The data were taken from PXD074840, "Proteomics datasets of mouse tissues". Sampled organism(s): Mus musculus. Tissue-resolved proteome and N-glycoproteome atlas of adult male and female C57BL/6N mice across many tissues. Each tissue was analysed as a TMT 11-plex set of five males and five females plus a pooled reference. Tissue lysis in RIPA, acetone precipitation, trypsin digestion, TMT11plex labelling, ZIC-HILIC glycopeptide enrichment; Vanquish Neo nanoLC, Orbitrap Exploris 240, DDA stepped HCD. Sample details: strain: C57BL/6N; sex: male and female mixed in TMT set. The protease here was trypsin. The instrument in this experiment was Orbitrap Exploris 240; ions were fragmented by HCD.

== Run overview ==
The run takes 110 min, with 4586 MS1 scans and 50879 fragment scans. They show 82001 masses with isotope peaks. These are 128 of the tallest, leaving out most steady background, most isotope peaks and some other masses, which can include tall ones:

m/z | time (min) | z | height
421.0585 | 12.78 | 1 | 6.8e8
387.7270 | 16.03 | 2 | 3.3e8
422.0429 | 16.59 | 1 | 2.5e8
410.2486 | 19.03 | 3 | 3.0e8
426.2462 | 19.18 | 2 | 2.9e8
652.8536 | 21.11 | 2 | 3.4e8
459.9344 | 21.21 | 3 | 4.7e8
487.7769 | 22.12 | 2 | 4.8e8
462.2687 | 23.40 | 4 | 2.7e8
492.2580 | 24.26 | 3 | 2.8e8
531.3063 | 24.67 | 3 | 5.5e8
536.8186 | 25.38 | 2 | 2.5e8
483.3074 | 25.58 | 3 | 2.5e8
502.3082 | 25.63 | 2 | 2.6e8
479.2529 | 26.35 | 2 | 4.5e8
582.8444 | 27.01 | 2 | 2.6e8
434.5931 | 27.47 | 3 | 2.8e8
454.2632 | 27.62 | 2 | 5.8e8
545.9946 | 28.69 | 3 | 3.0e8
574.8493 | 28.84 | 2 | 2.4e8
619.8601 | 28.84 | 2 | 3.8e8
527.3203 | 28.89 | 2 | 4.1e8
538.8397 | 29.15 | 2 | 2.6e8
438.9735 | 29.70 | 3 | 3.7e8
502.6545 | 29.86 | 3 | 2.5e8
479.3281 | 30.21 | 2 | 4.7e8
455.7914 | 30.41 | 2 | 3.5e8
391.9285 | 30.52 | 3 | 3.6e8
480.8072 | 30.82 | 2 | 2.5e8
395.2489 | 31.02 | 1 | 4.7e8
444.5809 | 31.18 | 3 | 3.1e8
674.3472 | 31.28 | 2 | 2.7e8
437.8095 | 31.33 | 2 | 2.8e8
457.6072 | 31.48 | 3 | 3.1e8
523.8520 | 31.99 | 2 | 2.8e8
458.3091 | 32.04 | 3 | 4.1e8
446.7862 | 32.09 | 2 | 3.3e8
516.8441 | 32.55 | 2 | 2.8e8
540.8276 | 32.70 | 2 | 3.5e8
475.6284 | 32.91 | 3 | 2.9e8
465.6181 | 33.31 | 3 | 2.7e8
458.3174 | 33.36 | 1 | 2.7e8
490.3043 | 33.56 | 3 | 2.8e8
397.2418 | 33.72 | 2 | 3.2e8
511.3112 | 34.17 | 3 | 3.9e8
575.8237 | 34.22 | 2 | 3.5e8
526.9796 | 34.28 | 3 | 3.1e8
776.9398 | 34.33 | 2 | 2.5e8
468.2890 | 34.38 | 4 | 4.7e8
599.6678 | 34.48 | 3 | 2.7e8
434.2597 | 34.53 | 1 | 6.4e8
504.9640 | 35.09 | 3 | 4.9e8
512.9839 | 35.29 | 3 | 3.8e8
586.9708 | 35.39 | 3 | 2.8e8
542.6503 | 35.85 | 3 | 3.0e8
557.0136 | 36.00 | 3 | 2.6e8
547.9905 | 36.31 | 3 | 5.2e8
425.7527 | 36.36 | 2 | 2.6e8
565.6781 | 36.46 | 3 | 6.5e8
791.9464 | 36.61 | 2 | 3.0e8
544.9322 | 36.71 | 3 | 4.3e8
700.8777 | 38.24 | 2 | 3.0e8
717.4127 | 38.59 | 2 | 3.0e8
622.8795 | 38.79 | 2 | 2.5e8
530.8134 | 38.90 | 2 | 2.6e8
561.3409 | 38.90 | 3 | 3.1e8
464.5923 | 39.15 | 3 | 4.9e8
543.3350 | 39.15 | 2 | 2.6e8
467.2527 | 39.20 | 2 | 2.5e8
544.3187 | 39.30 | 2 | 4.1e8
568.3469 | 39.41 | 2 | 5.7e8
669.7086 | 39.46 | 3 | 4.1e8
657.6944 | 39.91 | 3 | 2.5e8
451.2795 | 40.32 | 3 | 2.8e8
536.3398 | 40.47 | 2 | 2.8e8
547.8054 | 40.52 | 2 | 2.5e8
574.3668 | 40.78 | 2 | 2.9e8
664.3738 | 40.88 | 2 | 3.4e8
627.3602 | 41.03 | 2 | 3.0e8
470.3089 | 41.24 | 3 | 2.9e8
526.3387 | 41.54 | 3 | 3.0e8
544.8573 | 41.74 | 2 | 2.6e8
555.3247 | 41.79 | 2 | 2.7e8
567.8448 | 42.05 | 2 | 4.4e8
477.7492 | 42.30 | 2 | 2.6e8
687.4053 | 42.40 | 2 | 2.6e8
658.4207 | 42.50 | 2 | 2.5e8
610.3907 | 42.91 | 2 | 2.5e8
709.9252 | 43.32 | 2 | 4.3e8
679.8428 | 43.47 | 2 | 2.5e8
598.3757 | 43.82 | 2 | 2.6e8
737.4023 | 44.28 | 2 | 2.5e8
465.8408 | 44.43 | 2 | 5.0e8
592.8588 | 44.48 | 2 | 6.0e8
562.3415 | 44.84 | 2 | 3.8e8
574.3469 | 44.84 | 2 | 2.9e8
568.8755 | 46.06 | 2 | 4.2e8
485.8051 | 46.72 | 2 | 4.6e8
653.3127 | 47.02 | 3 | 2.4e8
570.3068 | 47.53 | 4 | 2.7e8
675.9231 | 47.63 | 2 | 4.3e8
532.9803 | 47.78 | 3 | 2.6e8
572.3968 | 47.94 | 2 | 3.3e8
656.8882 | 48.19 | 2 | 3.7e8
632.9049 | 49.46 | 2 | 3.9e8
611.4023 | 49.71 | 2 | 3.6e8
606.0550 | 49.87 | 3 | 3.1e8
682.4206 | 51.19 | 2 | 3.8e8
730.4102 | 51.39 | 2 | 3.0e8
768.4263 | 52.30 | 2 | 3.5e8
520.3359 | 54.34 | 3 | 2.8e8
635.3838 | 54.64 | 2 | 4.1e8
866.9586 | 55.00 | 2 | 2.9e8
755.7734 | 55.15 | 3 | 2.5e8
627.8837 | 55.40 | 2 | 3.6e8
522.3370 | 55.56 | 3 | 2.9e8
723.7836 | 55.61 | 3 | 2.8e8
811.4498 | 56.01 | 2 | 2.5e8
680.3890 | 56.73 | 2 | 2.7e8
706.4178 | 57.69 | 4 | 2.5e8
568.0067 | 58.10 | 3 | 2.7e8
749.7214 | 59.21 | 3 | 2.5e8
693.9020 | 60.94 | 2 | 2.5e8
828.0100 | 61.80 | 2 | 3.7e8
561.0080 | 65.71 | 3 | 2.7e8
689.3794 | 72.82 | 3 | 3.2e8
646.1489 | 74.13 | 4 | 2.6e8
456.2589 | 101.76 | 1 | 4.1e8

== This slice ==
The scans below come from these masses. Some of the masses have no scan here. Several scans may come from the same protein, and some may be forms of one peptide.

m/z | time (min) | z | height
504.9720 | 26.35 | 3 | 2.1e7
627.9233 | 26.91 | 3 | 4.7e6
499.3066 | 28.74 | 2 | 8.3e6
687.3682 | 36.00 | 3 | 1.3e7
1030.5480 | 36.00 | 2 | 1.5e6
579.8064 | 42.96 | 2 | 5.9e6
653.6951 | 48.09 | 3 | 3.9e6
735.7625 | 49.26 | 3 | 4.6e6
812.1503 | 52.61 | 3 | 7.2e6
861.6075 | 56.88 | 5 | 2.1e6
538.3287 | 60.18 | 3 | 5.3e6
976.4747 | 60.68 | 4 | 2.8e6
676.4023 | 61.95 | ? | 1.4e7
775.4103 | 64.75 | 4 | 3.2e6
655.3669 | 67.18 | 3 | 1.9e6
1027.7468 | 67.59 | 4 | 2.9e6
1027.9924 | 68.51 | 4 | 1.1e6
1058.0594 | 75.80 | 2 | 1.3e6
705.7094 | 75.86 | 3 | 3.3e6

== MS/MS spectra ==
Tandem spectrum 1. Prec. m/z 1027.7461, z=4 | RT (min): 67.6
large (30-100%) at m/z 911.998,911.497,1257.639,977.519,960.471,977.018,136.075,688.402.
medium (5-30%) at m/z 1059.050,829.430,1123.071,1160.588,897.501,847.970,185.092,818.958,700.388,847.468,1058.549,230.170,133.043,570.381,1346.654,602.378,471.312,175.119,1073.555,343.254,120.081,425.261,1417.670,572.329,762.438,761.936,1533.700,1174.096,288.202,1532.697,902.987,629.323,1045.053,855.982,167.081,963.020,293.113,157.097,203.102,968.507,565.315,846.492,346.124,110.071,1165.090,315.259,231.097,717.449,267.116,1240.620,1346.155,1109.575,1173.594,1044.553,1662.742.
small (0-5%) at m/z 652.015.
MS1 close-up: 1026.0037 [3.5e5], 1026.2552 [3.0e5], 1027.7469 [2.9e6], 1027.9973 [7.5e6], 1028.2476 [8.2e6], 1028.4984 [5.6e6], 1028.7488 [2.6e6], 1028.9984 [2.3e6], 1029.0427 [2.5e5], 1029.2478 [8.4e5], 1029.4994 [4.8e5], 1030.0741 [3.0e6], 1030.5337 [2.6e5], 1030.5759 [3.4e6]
Assigned peaks: 175.119 y1 +R | 288.202 y2 +L | 425.261 y3 +H | 572.329 y4 +F | 700.388 y5 +Q | 829.430 y6 +E | 960.471 y7 +M | 1073.555 y8 +I | 1160.588 y9 +S | 1257.639 y10 +P | 629.323 y10^2 | 1417.670 y11 +C(cam) | 1532.697 y12 +D | 343.254 b1 +(tmt)-I | 471.312 b2 +Q | 570.381 b3 +V | 717.449 b4 +F | 846.492 b5 +E | 602.378 b6^2 +K(tmt) | 688.402 b8^2 +GD | 761.936 b9^2 +F | 818.958 b10^2 +N | 847.468 b11^2 +G | 911.497 b12^2 +Q | 977.018 b13^2 +M | 1058.549 b14^2 +Y | 1123.071 b15^2 +E | 1173.594 b16^2 +T | 1346.155 b19^2 +TED | 1240.620 y10-NH3 | 902.987 b12-NH3^2 | 968.507 b13-NH3^2 | 1165.090 b16-NH3^2 | 315.259 a1 | 157.097 int(PS-CO) | 167.081 int(PS-H2O) | 185.092 int(PS) | 203.102 int(TT) | 231.097 int(ET) | 293.113 int(YE) | 346.124 int(TED) | 110.071 imm(H) | 120.081 imm(F) | 133.043 imm(C(cam)) | 136.075 imm(Y) | 230.170 cleaved tag | 762.438 b9^2 13C | 847.970 b11^2 13C | 911.998 b12^2 13C | 977.519 b13^2 13C | 1059.050 b14^2 13C | 1174.096 b16^2 13C | 1346.654 b19^2 13C | 1533.700 y12 13C
Match: (tmt)-IQVFEK(tmt)GDFNGQMYETTEDC(cam)PSIMEQFHLR (confident)
Source protein: Gamma-crystallin S (Crygs, O35486)

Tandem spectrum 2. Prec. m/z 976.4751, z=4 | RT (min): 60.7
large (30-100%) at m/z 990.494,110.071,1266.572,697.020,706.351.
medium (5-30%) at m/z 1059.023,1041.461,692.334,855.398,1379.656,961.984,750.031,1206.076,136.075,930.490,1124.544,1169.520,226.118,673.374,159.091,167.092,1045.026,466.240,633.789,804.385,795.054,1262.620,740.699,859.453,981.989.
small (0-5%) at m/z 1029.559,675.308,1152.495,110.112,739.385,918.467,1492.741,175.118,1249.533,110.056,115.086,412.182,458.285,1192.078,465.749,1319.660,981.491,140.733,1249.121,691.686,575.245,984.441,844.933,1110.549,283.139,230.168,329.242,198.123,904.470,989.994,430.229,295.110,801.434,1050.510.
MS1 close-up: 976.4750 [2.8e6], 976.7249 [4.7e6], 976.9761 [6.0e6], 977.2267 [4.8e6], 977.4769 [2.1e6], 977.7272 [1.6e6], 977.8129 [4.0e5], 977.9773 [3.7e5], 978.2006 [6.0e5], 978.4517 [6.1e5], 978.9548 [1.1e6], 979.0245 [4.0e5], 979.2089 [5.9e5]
Assigned peaks: 175.118 y1 +R | 466.240 y3 +YQ | 692.334 y5 +PE | 855.398 y6 +Y | 984.441 y7 +E | 1041.461 y8 +G | 1169.520 y9 +Q | 1266.572 y10 +P | 633.789 y10^2 | 1379.656 y11 +L | 1492.741 y12 +I | 329.242 b1 +(tmt)-V | 458.285 b2 +E | 673.374 b5 +GGT | 859.453 b6 +W | 930.490 b7 +A | 1029.559 b8 +V | 739.385 b11^2 +YER | 844.933 b13^2 +PN | 918.467 b14^2 +F | 961.984 b15^2 +S | 990.494 b16^2 +G | 1059.023 b17^2 +H | 706.351 b17^3 | 1124.544 b18^2 +M | 750.031 b18^3 | 1206.076 b19^2 +Y | 804.385 b19^3 | 1262.620 b20^2 +I | 675.308 y5-NH3 | 1152.495 y9-NH3 | 981.491 b16-H2O^2 | 981.989 b16-NH3^2 | 1050.510 b17-NH3^2 | 198.123 int(PQ-CO) | 226.118 int(PQ) | 283.139 int(PQG) | 295.110 int(MY) | 412.182 int(PQGE) | 575.245 int(PQGEY) | 110.071 imm(H) | 136.075 imm(Y) | 159.091 imm(W) | 230.168 cleaved tag
Match: (tmt)-VEGGTWAVYERPNFSGHMYILPQGEYPEYQR (confident)
Source protein: Gamma-crystallin S (Crygs, O35486)

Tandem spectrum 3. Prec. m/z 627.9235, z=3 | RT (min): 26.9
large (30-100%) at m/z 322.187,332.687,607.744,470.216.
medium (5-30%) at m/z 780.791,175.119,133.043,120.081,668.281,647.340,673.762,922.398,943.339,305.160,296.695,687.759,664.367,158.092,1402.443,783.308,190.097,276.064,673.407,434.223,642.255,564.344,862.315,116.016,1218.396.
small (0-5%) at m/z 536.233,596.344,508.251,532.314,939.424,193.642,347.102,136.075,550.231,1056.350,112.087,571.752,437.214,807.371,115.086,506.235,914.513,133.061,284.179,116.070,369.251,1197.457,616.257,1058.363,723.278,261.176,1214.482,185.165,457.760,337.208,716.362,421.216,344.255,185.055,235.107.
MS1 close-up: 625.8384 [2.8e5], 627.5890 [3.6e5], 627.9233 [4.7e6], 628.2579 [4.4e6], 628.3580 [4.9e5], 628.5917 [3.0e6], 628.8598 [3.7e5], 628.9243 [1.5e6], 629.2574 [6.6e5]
Assigned peaks: 175.119 y1 +R | 322.187 y2 +F | 437.214 y3 +D | 508.251 y4 +A | 668.281 y5 +C(cam) | 783.308 y6 +D | 943.339 y7 +C(cam) | 1058.363 y8 +D | 1218.396 y9 +C(cam) | 193.642 b1^2 +(tmt)-R | 664.367 b3 +YD | 332.687 b3^2 | 939.424 b5 +C(cam)D | 470.216 b5^2 | 550.231 b6^2 +C(cam) | 1214.482 b7 +D | 607.744 b7^2 | 687.759 b8^2 +C(cam) | 723.278 b9^2 +A | 780.791 b10^2 +D | 158.092 y1-NH3 | 305.160 y2-NH3 | 532.314 b2-NH3 | 647.340 b3-NH3 | 807.371 b4-NH3 | 922.398 b5-NH3 | 1197.457 b7-NH3 | 276.064 int(DC(cam)) | 347.102 int(DC(cam)A) | 112.087 imm(R-NH3) | 120.081 imm(F) | 133.043 imm(C(cam)) | 136.075 imm(Y)
Match: (tmt)-RYDC(cam)DC(cam)DC(cam)ADFR (confident)
Source protein: Gamma-crystallin S (Crygs, O35486)

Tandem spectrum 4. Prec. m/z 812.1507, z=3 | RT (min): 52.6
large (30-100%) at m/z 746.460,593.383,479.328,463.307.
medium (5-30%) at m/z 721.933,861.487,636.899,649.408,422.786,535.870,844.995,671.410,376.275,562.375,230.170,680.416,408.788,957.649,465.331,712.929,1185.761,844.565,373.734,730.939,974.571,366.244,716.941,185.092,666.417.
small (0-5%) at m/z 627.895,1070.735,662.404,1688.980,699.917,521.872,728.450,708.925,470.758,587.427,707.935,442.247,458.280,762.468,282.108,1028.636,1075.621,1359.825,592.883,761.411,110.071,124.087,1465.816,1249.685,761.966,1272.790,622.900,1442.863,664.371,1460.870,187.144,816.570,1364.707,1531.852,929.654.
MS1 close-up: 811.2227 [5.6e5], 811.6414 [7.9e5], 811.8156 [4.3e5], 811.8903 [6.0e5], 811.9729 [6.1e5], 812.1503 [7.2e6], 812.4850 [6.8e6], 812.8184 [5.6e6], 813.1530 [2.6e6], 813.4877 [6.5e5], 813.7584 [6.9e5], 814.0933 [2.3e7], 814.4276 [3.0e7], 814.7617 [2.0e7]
Assigned peaks: 376.275 y1 +K(tmt) | 463.307 y2 +S | 562.375 y3 +V | 649.408 y4 +S | 746.460 y5 +P | 373.734 y5^2 | 861.487 y6 +D | 974.571 y7 +I | 1075.621 y8 +T | 1249.685 y10 +SS | 1364.707 y11 +D | 587.427 b1 +(tmt)-K(tmt) | 366.244 b3^2 +GS | 844.565 b4 +L | 422.786 b4^2 | 957.649 b5 +L | 479.328 b5^2 | 1070.735 b6 +I | 535.870 b6^2 | 1185.761 b7 +D | 593.383 b7^2 | 1272.790 b8 +S | 636.899 b8^2 | 1359.825 b9 +S | 680.416 b9^2 | 1460.870 b10 +T | 730.939 b10^2 | 1688.980 b12 +ID | 844.995 b12^2 | 728.450 y5-H2O | 627.895 b8-H2O^2 | 671.410 b9-H2O^2 | 1442.863 b10-H2O | 721.933 b10-H2O^2 | 816.570 a4 | 929.654 a5 | 185.092 int(PS) | 230.170 cleaved tag
Match: (tmt)-K(tmt)GSLLIDSSTIDPSVSK(tmt) (confident)
Source protein: 3-hydroxyisobutyrate dehydrogenase, mitochondrial (Hibadh, Q99L13)

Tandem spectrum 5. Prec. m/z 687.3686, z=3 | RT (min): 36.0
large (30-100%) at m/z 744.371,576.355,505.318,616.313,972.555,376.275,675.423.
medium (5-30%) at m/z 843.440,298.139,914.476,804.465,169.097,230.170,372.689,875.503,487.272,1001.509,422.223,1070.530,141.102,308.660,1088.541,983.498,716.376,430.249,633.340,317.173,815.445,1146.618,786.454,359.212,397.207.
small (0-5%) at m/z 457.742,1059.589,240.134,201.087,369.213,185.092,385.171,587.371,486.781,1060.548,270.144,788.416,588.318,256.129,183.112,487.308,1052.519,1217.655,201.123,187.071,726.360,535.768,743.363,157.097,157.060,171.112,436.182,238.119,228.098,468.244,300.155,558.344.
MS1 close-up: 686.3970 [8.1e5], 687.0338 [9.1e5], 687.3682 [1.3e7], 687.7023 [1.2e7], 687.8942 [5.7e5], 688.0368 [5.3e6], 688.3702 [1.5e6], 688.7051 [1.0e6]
Assigned peaks: 376.275 y1 +K(tmt) | 505.318 y2 +E | 576.355 y3 +A | 675.423 y4 +V | 804.465 y5 +E | 875.503 y6 +A | 972.555 y7 +P | 486.781 y7^2 | 1059.589 y8 +S | 1146.618 y9 +S | 1217.655 y10 +A | 359.212 b1 +(tmt)-E | 430.249 b2 +A | 487.272 b3 +G | 616.313 b4 +E | 744.371 b5 +Q | 843.440 b6 +V | 914.476 b7 +A | 1001.509 b8 +S | 1088.541 b9 +S | 487.308 y2-H2O | 558.344 y3-H2O | 786.454 y5-H2O | 726.360 b5-H2O | 983.498 b8-H2O | 1070.530 b9-H2O | 588.318 a4 | 716.376 a5 | 815.445 a6 | 1060.548 a9 | 141.102 int(PA-CO) | 157.097 int(SP-CO) | 169.097 int(PA) | 171.112 int(VA) | 185.092 int(SP) | 187.071 int(GE) | 201.087 int(AE) | 238.119 int(SPA-H2O) | 256.129 int(SPA) | 298.139 int(PAE) | 300.155 int(AEV) | 385.171 int(SPAE) | 397.207 int(PAEV) | 468.244 int(PAEVA) | 230.170 cleaved tag
Match: (tmt)-EAGEQVASSPAEVAEK(tmt) (confident)
Source protein: 3-hydroxyisobutyrate dehydrogenase, mitochondrial (Hibadh, Q99L13)

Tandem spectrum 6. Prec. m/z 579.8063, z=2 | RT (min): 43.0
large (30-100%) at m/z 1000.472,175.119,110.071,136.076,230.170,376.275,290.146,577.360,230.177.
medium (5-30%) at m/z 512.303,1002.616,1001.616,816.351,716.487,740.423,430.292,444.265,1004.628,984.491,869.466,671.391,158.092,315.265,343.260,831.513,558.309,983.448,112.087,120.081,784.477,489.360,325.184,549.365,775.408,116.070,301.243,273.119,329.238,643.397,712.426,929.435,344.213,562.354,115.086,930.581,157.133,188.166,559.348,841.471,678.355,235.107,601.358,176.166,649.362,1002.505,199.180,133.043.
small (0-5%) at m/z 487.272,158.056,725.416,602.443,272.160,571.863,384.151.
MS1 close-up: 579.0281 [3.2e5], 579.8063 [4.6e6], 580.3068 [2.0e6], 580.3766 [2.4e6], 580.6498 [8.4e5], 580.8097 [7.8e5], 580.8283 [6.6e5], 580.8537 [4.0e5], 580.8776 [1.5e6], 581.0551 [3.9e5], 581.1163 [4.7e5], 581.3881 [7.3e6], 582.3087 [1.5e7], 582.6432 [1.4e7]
Assigned peaks: 175.119 y1 +R | 290.146 y2 +D | 816.351 y6 | 343.260 b1 +(tmt)-I | 430.292 b2 +S | 577.360 b3 +F | 740.423 b4 +Y | 869.466 b5 +E | 984.491 b6 +D | 158.092 y1-NH3 | 273.119 y2-NH3 | 559.348 b3-H2O | 315.265 a1 | 549.365 a3 | 712.426 a4 | 841.471 a5 | 112.087 imm(R-NH3) | 120.081 imm(F) | 136.076 imm(Y) | 230.170 cleaved tag
Match: (tmt)-ISFYEDR (probable)
Source protein: Gamma-crystallin S (Crygs, O35486)

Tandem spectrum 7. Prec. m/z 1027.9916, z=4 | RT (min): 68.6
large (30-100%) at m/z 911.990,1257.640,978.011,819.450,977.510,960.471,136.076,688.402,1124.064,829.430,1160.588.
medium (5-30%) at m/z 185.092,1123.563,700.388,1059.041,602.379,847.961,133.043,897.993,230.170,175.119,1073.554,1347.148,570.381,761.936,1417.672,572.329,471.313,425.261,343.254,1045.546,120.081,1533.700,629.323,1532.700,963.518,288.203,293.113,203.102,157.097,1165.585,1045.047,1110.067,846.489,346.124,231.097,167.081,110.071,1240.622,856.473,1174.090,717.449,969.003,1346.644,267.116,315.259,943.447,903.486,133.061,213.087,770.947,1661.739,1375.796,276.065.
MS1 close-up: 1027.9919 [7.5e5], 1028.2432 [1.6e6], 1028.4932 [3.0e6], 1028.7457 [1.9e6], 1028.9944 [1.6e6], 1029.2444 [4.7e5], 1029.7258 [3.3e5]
Compared with scan 1, this peptide measures about 0.98 Da heavier. The peaks in common include that scan's y6, y7, y8, y9, y10, y10^2, y11 and y12. Shifted by that mass, divided by the ion's charge: that scan's b10^2 to 819.450, b11^2 to 847.961, b12^2 to 911.990, b13^2 to 977.510, b14^2 to 1059.041.
Assigned peaks: 175.119 y1 +R | 288.203 y2 +L | 425.261 y3 +H | 572.329 y4 +F | 700.388 y5 +Q | 829.430 y6 +E | 960.471 y7 +M | 1073.554 y8 +I | 1160.588 y9 +S | 1257.640 y10 +P | 629.323 y10^2 | 1417.672 y11 +C(cam) | 1532.700 y12 +D | 1661.739 y13 +E | 343.254 b1 +(tmt)-I | 471.313 b2 +Q | 570.381 b3 +V | 717.449 b4 +F | 846.489 b5 +E | 602.379 b6^2 +K(tmt) | 1375.796 b8 +GD | 688.402 b8^2 | 761.936 b9^2 +F | 819.450 b10^2 +N(deam) | 847.961 b11^2 +G | 911.990 b12^2 +Q | 977.510 b13^2 +M | 1059.041 b14^2 +Y | 1123.563 b15^2 +E | 1174.090 b16^2 +T | 1346.644 b19^2 +TED | 943.447 y7-NH3 | 1240.622 y10-NH3 | 969.003 b13-NH3^2 | 315.259 a1 | 157.097 int(PS-CO) | 167.081 int(PS-H2O) | 185.092 int(PS) | 203.102 int(TT) | 213.087 int(ET-H2O) | 231.097 int(ET) | 276.065 int(DC(cam)) | 293.113 int(YE) | 346.124 int(TED) | 110.071 imm(H) | 120.081 imm(F) | 133.043 imm(C(cam)) | 136.076 imm(Y) | 230.170 cleaved tag | 978.011 b13^2 13C | 1124.064 b15^2 13C | 1347.148 b19^2 13C | 1533.700 y12 13C
Match: (tmt)-IQVFEK(tmt)GDFN(deam)GQMYETTEDC(cam)PSIMEQFHLR (confident)
Source protein: Gamma-crystallin S (Crygs, O35486)

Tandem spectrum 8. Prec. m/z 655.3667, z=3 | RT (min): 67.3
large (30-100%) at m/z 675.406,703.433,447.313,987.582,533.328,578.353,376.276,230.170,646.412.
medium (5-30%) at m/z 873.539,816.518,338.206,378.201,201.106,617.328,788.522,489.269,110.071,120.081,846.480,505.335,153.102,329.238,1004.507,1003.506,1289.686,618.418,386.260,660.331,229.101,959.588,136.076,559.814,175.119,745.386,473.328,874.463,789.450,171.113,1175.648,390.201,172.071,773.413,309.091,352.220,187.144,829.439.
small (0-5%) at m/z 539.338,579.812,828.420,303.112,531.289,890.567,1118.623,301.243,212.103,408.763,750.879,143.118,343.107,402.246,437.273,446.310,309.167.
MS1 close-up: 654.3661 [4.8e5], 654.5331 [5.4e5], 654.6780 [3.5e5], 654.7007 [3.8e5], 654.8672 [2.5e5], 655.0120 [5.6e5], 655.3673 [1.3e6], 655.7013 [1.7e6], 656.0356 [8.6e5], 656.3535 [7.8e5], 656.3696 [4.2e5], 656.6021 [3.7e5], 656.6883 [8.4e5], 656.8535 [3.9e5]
Assigned peaks: 376.276 y1 +K(tmt) | 447.313 y2 +A | 578.353 y3 +M | 675.406 y4 +P | 338.206 y4^2 | 789.450 y5 +N | 329.238 b1 +(tmt)-V | 386.260 b2 +G | 533.328 b3 +F | 646.412 b4 +I | 703.433 b5 +G | 816.518 b6 +L | 873.539 b7 +G | 987.582 b8 +N | 1118.623 b9 +M | 1175.648 b10 +G | 1289.686 b11 +N | 829.439 y6-NH3 | 301.243 a1 | 505.335 a3 | 618.418 a4 | 788.522 a6 | 959.588 a8 | 143.118 int(IG-CO) | 171.113 int(IG) | 172.071 int(GN) | 201.106 int(PM-CO) | 212.103 int(NP) | 229.101 int(PM) | 303.112 int(GNM) | 120.081 imm(F) | 230.170 cleaved tag
Match: (tmt)-VGFIGLGNMGNPMAK(tmt) (confident)
Source protein: 3-hydroxyisobutyrate dehydrogenase, mitochondrial (Hibadh, Q99L13)

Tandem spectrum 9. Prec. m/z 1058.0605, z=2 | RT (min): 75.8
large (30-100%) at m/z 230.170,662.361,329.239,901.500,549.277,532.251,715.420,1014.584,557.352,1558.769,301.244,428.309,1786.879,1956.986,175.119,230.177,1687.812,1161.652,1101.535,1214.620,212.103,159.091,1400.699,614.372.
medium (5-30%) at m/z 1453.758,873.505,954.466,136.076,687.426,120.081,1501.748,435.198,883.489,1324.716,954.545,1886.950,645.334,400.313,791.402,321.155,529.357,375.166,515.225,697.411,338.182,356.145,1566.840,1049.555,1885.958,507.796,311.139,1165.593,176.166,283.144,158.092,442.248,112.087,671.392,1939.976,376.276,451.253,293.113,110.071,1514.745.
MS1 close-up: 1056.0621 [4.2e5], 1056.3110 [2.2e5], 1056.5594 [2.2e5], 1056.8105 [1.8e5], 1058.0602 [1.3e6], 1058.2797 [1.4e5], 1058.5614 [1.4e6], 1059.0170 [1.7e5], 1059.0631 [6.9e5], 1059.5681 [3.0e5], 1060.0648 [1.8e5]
Assigned peaks: 175.119 y1 +R | 338.182 y2 +Y | 549.277 y4 +PN | 662.361 y5 +L | 791.402 y6 +E | 954.466 y7 +Y | 1101.535 y8 +F | 1214.620 y9 +I | 1400.699 y10 +W | 1501.748 y11 +T | 1558.769 y12 +G | 1687.812 y13 +E | 1786.879 y14 +V | 329.239 b1 +(tmt)-V | 428.309 b2 +V | 557.352 b3 +E | 614.372 b4 +G | 715.420 b5 +T | 901.500 b6 +W | 1014.584 b7 +I | 1161.652 b8 +F | 1324.716 b9 +Y | 1453.758 b10 +E | 1566.840 b11 +L | 158.092 y1-NH3 | 321.155 y2-NH3 | 435.198 y3-NH3 | 532.251 y4-NH3 | 645.334 y5-NH3 | 697.411 b5-H2O | 883.489 b6-H2O | 301.244 a1 | 400.313 a2 | 529.357 a3 | 687.426 a5 | 873.505 a6 | 1049.555 prec-NH3^2 | 212.103 int(PN) | 283.144 int(FY-CO) | 293.113 int(YE) | 311.139 int(FY) | 375.166 int(PNY) | 112.087 imm(R-NH3) | 120.081 imm(F) | 136.076 imm(Y) | 159.091 imm(W) | 230.170 cleaved tag
Match: (tmt)-VVEGTWIFYELPNYR (confident)
Source protein: Gamma-crystallin S (Crygs, O35486)

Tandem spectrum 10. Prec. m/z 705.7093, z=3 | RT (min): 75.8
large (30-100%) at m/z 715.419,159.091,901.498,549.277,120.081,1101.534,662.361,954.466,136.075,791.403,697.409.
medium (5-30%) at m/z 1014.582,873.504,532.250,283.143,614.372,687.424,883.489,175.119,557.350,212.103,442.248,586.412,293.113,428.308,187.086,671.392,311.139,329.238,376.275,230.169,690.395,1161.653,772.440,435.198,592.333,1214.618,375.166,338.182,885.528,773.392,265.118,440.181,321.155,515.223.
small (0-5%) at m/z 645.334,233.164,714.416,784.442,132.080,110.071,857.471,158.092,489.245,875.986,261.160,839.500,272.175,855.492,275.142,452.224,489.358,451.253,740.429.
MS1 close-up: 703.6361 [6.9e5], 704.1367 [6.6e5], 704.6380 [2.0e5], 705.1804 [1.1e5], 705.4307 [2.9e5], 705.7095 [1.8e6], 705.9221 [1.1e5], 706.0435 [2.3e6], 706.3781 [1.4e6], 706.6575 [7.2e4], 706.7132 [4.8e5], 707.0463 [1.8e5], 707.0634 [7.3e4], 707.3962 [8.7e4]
Same neutral mass as scan 9, at another charge and at about the same time. Recurring here: scan 9's y1, y2, y4, y5, y6, y7, y8 and y9.
Assigned peaks: 175.119 y1 +R | 338.182 y2 +Y | 452.224 y3 +N | 549.277 y4 +P | 275.142 y4^2 | 662.361 y5 +L | 791.403 y6 +E | 954.466 y7 +Y | 1101.534 y8 +F | 1214.618 y9 +I | 329.238 b1 +(tmt)-V | 428.308 b2 +V | 557.350 b3 +E | 614.372 b4 +G | 715.419 b5 +T | 901.498 b6 +W | 1014.582 b7 +I | 1161.653 b8 +F | 158.092 y1-NH3 | 321.155 y2-NH3 | 435.198 y3-NH3 | 532.250 y4-NH3 | 645.334 y5-NH3 | 773.392 y6-H2O | 697.409 b5-H2O | 883.489 b6-H2O | 687.424 a5 | 873.504 a6 | 212.103 int(PN) | 233.164 int(IF-CO) | 261.160 int(IF) | 265.118 int(YE-CO) | 283.143 int(FY-CO) | 293.113 int(YE) | 311.139 int(FY) | 375.166 int(PNY) | 440.181 int(FYE) | 120.081 imm(F) | 136.075 imm(Y) | 159.091 imm(W) | 230.169 cleaved tag
Match: (tmt)-VVEGTWIFYELPNYR (confident)
Source protein: Gamma-crystallin S (Crygs, O35486)

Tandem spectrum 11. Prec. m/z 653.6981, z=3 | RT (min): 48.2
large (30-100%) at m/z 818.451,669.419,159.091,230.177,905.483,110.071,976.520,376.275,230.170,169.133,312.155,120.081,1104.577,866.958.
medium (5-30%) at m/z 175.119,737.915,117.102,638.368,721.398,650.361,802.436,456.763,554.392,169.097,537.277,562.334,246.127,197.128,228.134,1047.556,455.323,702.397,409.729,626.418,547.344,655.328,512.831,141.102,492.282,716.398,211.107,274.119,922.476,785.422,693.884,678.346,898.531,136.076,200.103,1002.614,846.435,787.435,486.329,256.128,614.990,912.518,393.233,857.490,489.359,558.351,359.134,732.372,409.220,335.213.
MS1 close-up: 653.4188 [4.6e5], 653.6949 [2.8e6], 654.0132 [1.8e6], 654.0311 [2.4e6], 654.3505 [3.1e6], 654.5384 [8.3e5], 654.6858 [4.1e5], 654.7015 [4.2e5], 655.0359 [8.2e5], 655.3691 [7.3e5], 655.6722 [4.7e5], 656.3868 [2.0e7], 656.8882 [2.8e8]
Assigned peaks: 175.119 y1 +R | 409.220 y3 +SF | 537.277 y4 +Q | 650.361 y5 +I | 721.398 y6 +A | 818.451 y7 +P | 409.729 y7^2 | 905.483 y8 +S | 976.520 y9 +A | 1047.556 y10 +A | 1104.577 y11 +G | 554.392 b3 +K(tmt)PV | 669.419 b4 +D | 335.213 b4^2 | 912.518 b6 +WG | 456.763 b6^2 | 492.282 b7^2 +A | 141.102 int(PA-CO) | 169.097 int(PA) | 169.133 int(PV-CO) | 197.128 int(PV) | 200.103 int(GAA) | 256.128 int(ASP) | 312.155 int(PVD) | 359.134 int(DWG) | 120.081 imm(F) | 159.091 imm(W) | 230.170 cleaved tag
Match: K(tmt)PVDWGAASPAIQSFR (probable)
Source protein: Gamma-crystallin S (Crygs, O35486)

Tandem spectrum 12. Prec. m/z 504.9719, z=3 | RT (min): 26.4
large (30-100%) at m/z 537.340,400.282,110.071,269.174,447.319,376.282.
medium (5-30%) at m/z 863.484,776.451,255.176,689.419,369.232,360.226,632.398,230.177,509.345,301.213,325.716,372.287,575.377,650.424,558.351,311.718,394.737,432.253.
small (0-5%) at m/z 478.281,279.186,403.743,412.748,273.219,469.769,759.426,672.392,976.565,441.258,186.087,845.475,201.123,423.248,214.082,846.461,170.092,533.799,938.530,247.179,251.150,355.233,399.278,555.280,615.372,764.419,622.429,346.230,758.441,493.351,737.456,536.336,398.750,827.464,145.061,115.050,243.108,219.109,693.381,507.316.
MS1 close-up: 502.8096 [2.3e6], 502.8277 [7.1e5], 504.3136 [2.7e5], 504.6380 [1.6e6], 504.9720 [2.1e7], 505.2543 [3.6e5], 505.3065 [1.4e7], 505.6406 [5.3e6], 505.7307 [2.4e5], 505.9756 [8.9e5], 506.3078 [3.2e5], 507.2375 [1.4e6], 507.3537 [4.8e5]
Assigned peaks: 376.282 y1 +K(tmt) | 447.319 y2 +A | 575.377 y3 +Q | 632.398 y4 +G | 689.419 y5 +G | 776.451 y6 +S | 863.484 y7 +S | 976.565 y8 +L | 301.213 b1 +(tmt)-A | 400.282 b2 +V | 537.340 b3 +H | 269.174 b3^2 | 650.424 b4 +L | 325.716 b4^2 | 737.456 b5 +S | 369.232 b5^2 | 412.748 b6^2 +S | 441.258 b7^2 +G | 938.530 b8 +G | 469.769 b8^2 | 533.799 b9^2 +Q | 558.351 y3-NH3 | 615.372 y4-NH3 | 672.392 y5-NH3 | 758.441 y6-H2O | 759.426 y6-NH3 | 845.475 y7-H2O | 846.461 y7-NH3 | 360.226 b5-H2O^2 | 403.743 b6-H2O^2 | 432.253 b7-H2O^2 | 372.287 a2 | 509.345 a3 | 622.429 a4 | 115.050 int(GG) | 145.061 int(SG) | 186.087 int(GQ) | 201.123 int(LS) | 243.108 int(GGQ) | 251.150 int(HL) | 110.071 imm(H)
Match: (tmt)-AVHLSSGGQAK(tmt) (probable)
Source protein: Gamma-crystallin S (Crygs, O35486)

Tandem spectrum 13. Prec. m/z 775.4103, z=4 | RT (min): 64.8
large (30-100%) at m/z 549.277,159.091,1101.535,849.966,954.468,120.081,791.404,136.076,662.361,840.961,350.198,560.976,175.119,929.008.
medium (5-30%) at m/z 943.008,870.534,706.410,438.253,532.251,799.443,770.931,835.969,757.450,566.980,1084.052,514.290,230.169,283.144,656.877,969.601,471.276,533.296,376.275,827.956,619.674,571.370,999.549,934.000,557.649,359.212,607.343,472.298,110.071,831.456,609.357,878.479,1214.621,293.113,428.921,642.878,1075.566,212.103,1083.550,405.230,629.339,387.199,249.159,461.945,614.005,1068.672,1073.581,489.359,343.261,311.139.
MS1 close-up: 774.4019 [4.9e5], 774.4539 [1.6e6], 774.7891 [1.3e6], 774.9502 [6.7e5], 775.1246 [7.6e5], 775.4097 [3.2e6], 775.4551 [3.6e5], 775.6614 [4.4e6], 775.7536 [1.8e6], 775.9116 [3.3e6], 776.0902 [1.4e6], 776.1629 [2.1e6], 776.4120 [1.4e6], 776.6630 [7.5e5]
Compared with scan 9, this peptide measures about 983.51 Da heavier. Recurring here: scan 9's y1, y4, y5, y6, y7, y8 and y9.
Assigned peaks: 175.119 y1 +R | 549.277 y4 +PNY | 662.361 y5 +L | 791.404 y6 +E | 954.468 y7 +Y | 1101.535 y8 +F | 1214.621 y9 +I | 359.212 b1 +(tmt)-E | 472.298 b2 +I | 609.357 b3 +H | 607.343 b6^2 +SC(cam)K(tmt) | 405.230 b6^3 | 656.877 b7^2 +V | 438.253 b7^3 | 706.410 b8^2 +V | 471.276 b8^3 | 770.931 b9^2 +E | 514.290 b9^3 | 799.443 b10^2 +G | 533.296 b10^3 | 849.966 b11^2 +T | 566.980 b11^3 | 943.008 b12^2 +W | 999.549 b13^2 +I | 532.251 y4-NH3 | 387.199 y6-H2O^2 | 840.961 b11-H2O^2 | 934.000 b12-H2O^2 | 212.103 int(PN) | 283.144 int(FY-CO) | 293.113 int(YE) | 311.139 int(FY) | 110.071 imm(H) | 120.081 imm(F) | 136.076 imm(Y) | 159.091 imm(W) | 230.169 cleaved tag
Match: (tmt)-EIHSC(cam)K(tmt)VVEGTWIFYELPNYR (confident)
Source protein: Gamma-crystallin S (Crygs, O35486)

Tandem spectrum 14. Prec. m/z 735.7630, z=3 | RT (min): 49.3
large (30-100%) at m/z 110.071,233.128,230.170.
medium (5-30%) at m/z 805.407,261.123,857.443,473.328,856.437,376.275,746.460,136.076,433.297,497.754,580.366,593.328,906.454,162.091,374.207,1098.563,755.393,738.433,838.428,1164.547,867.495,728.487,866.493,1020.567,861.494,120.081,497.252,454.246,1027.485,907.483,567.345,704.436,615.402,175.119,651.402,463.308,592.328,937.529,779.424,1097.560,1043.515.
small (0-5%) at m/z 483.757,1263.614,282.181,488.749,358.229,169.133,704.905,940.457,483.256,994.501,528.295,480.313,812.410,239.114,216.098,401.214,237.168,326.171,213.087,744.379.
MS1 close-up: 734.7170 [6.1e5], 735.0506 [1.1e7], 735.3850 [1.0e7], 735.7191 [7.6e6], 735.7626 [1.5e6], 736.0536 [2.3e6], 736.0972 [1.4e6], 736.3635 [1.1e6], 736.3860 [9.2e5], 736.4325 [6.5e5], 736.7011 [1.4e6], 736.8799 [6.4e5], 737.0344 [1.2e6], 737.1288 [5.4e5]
Relative to scan 4, this peptide measures about 229.16 Da lighter. Shared peaks include that scan's y1, y2, y5 and y6. Shifted by that mass: that scan's b4 to 615.402, b5 to 728.487.
Assigned peaks: 376.275 y1 +K(tmt) | 463.308 y2 +S | 746.460 y5 +PSV | 861.494 y6 +D | 615.402 b4 | 728.487 b5 +L | 230.170 cleaved tag
Match: K(tmt)GSLLIDSSTIDPSVSK(tmt) (likely); (tmt)-KGSLLIDSSTIDPSVSK(tmt) (unlikely)
These differ only in where the modification sits.
Source protein: 3-hydroxyisobutyrate dehydrogenase, mitochondrial (Hibadh, Q99L13)

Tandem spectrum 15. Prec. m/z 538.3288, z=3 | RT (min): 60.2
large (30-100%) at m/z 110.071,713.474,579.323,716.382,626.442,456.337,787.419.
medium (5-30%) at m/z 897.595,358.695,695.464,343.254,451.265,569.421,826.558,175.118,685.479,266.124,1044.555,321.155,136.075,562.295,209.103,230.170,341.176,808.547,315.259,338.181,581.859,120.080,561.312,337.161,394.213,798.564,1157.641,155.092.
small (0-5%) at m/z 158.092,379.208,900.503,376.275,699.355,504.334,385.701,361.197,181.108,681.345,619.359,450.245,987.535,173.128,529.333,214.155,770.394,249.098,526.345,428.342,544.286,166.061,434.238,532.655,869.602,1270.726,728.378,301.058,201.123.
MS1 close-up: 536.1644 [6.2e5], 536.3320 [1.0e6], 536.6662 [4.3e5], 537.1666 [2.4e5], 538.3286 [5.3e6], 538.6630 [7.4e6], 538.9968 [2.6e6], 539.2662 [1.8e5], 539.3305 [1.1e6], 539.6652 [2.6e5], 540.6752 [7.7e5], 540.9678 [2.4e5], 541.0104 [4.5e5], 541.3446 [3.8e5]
Assigned peaks: 175.118 y1 +R | 338.181 y2 +Y | 451.265 y3 +I | 579.323 y4 +Q | 716.382 y5 +H | 358.695 y5^2 | 787.419 y6 +A | 394.213 y6^2 | 900.503 y7 +L | 987.535 y8 +S | 1044.555 y9 +G | 1157.641 y10 +L | 1270.726 y11 +L | 343.254 b1 +(tmt)-I | 456.337 b2 +L | 569.421 b3 +L | 626.442 b4 +G | 713.474 b5 +S | 826.558 b6 +L | 897.595 b7 +A | 581.859 b9^2 +HQ | 158.092 y1-NH3 | 321.155 y2-NH3 | 434.238 y3-NH3 | 561.312 y4-H2O | 562.295 y4-NH3 | 699.355 y5-NH3 | 770.394 y6-NH3 | 385.701 y6-NH3^2 | 695.464 b5-H2O | 808.547 b6-H2O | 315.259 a1 | 428.342 a2 | 685.479 a5 | 798.564 a6 | 869.602 a7 | 532.655 prec-NH3^3 | 173.128 int(SL-CO) | 181.108 int(AH-CO) | 201.123 int(SL) | 209.103 int(AH) | 266.124 int(HQ) | 337.161 int(AHQ) | 379.208 int(HQI) | 450.245 int(LAHQ) | 110.071 imm(H) | 136.075 imm(Y) | 230.170 cleaved tag
Match: (tmt)-ILLGSLAHQIYR (confident)
Source protein: 3-hydroxyisobutyrate dehydrogenase, mitochondrial (Hibadh, Q99L13)

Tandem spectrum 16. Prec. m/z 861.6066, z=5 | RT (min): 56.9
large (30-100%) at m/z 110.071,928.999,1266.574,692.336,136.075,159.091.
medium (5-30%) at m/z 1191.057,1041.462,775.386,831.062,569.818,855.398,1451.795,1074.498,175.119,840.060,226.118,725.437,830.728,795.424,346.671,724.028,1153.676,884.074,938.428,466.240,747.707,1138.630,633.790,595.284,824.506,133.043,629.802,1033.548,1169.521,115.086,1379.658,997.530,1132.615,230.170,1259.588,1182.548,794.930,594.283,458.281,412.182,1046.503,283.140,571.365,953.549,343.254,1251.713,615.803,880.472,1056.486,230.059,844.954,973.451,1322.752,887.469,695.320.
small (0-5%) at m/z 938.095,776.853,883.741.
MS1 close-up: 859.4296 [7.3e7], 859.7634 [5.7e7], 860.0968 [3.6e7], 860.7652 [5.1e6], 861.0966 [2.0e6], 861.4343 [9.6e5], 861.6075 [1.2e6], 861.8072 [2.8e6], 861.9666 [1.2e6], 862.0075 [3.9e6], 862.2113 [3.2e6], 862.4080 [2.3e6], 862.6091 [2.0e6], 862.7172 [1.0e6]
Compared with scan 2, the neutral mass is about 401.13 Da heavier. The peaks in common include scan 2's y3, y5, y6, y8, y9, y10, y10^2 and y11. Shifted by that mass, divided by the ion's charge: scan 2's b5 to 1074.498 (b10 here), b16^2 to 1191.057 (b21^2 here), b17^2 to 1259.588 (b22^2 here), b17^3 to 840.060 (b22^3 here), b18^3 to 883.741 (b23^3 here).
Assigned peaks: 175.119 y1 +R | 466.240 y3 +YQ | 595.284 y4 +E | 692.336 y5 +P | 346.671 y5^2 | 855.398 y6 +Y | 1041.462 y8 +GE | 1169.521 y9 +Q | 1266.574 y10 +P | 633.790 y10^2 | 1379.658 y11 +L | 973.451 b9 | 1074.498 b10 +T | 1191.057 b21^2 | 1259.588 b22^2 +H | 840.060 b22^3 | 883.741 b23^3 +M | 938.095 b24^3 +Y | 1056.486 b10-H2O | 1182.548 b21-NH3^2 | 133.043 a1 | 1046.503 a10 | 226.118 int(PQ) | 283.140 int(PQG) | 412.182 int(PQGE) | 110.071 imm(H) | 136.075 imm(Y) | 159.091 imm(W) | 884.074 b23^3 13C | 938.428 b24^3 13C
Match: C(cam)NSIRVEGGTWAVYERPNFSGHMYILPQGEYPEYQR (probable)
Source protein: Gamma-crystallin S (Crygs, O35486)

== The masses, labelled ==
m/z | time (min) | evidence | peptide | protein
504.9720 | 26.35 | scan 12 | (tmt)-AVHLSSGGQAK(tmt) | Crygs
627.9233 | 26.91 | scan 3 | (tmt)-RYDC(cam)DC(cam)DC(cam)ADFR | Crygs
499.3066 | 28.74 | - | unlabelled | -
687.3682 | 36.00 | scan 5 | (tmt)-EAGEQVASSPAEVAEK(tmt) | Hibadh
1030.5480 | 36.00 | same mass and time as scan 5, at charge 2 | (tmt)-EAGEQVASSPAEVAEK(tmt) | Hibadh
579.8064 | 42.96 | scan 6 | (tmt)-ISFYEDR | Crygs
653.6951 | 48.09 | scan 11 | K(tmt)PVDWGAASPAIQSFR | Crygs
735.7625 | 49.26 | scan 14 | K(tmt)GSLLIDSSTIDPSVSK(tmt) (site uncertain) | Hibadh
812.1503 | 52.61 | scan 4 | (tmt)-K(tmt)GSLLIDSSTIDPSVSK(tmt) | Hibadh
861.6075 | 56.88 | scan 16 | C(cam)NSIRVEGGTWAVYERPNFSGHMYILPQGEYPEYQR | Crygs
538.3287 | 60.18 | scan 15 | (tmt)-ILLGSLAHQIYR | Hibadh
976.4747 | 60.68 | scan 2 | (tmt)-VEGGTWAVYERPNFSGHMYILPQGEYPEYQR | Crygs
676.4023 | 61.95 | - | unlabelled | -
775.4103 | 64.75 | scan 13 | (tmt)-EIHSC(cam)K(tmt)VVEGTWIFYELPNYR | Crygs
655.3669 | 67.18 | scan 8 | (tmt)-VGFIGLGNMGNPMAK(tmt) | Hibadh
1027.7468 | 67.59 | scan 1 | (tmt)-IQVFEK(tmt)GDFNGQMYETTEDC(cam)PSIMEQFHLR | Crygs
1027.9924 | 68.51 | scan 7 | (tmt)-IQVFEK(tmt)GDFN(deam)GQMYETTEDC(cam)PSIMEQFHLR | Crygs
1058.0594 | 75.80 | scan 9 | (tmt)-VVEGTWIFYELPNYR | Crygs
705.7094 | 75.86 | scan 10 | (tmt)-VVEGTWIFYELPNYR | Crygs

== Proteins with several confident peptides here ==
- Scans 1, 2, 3, 6, 7, 9, 10, 11, 12, 13 and 16: 9 peptides of Gamma-crystallin S (Crygs, O35486). These scans cover residues 8-14, 20-31, 37-72, 85-146 and 159-174 of its 178 residues.
- Scans 4, 5, 8, 14 and 15: 4 peptides of 3-hydroxyisobutyrate dehydrogenase, mitochondrial (Hibadh, Q99L13). These scans cover residues 41-55, 79-94, 124-140 and 299-310 of its 335 residues.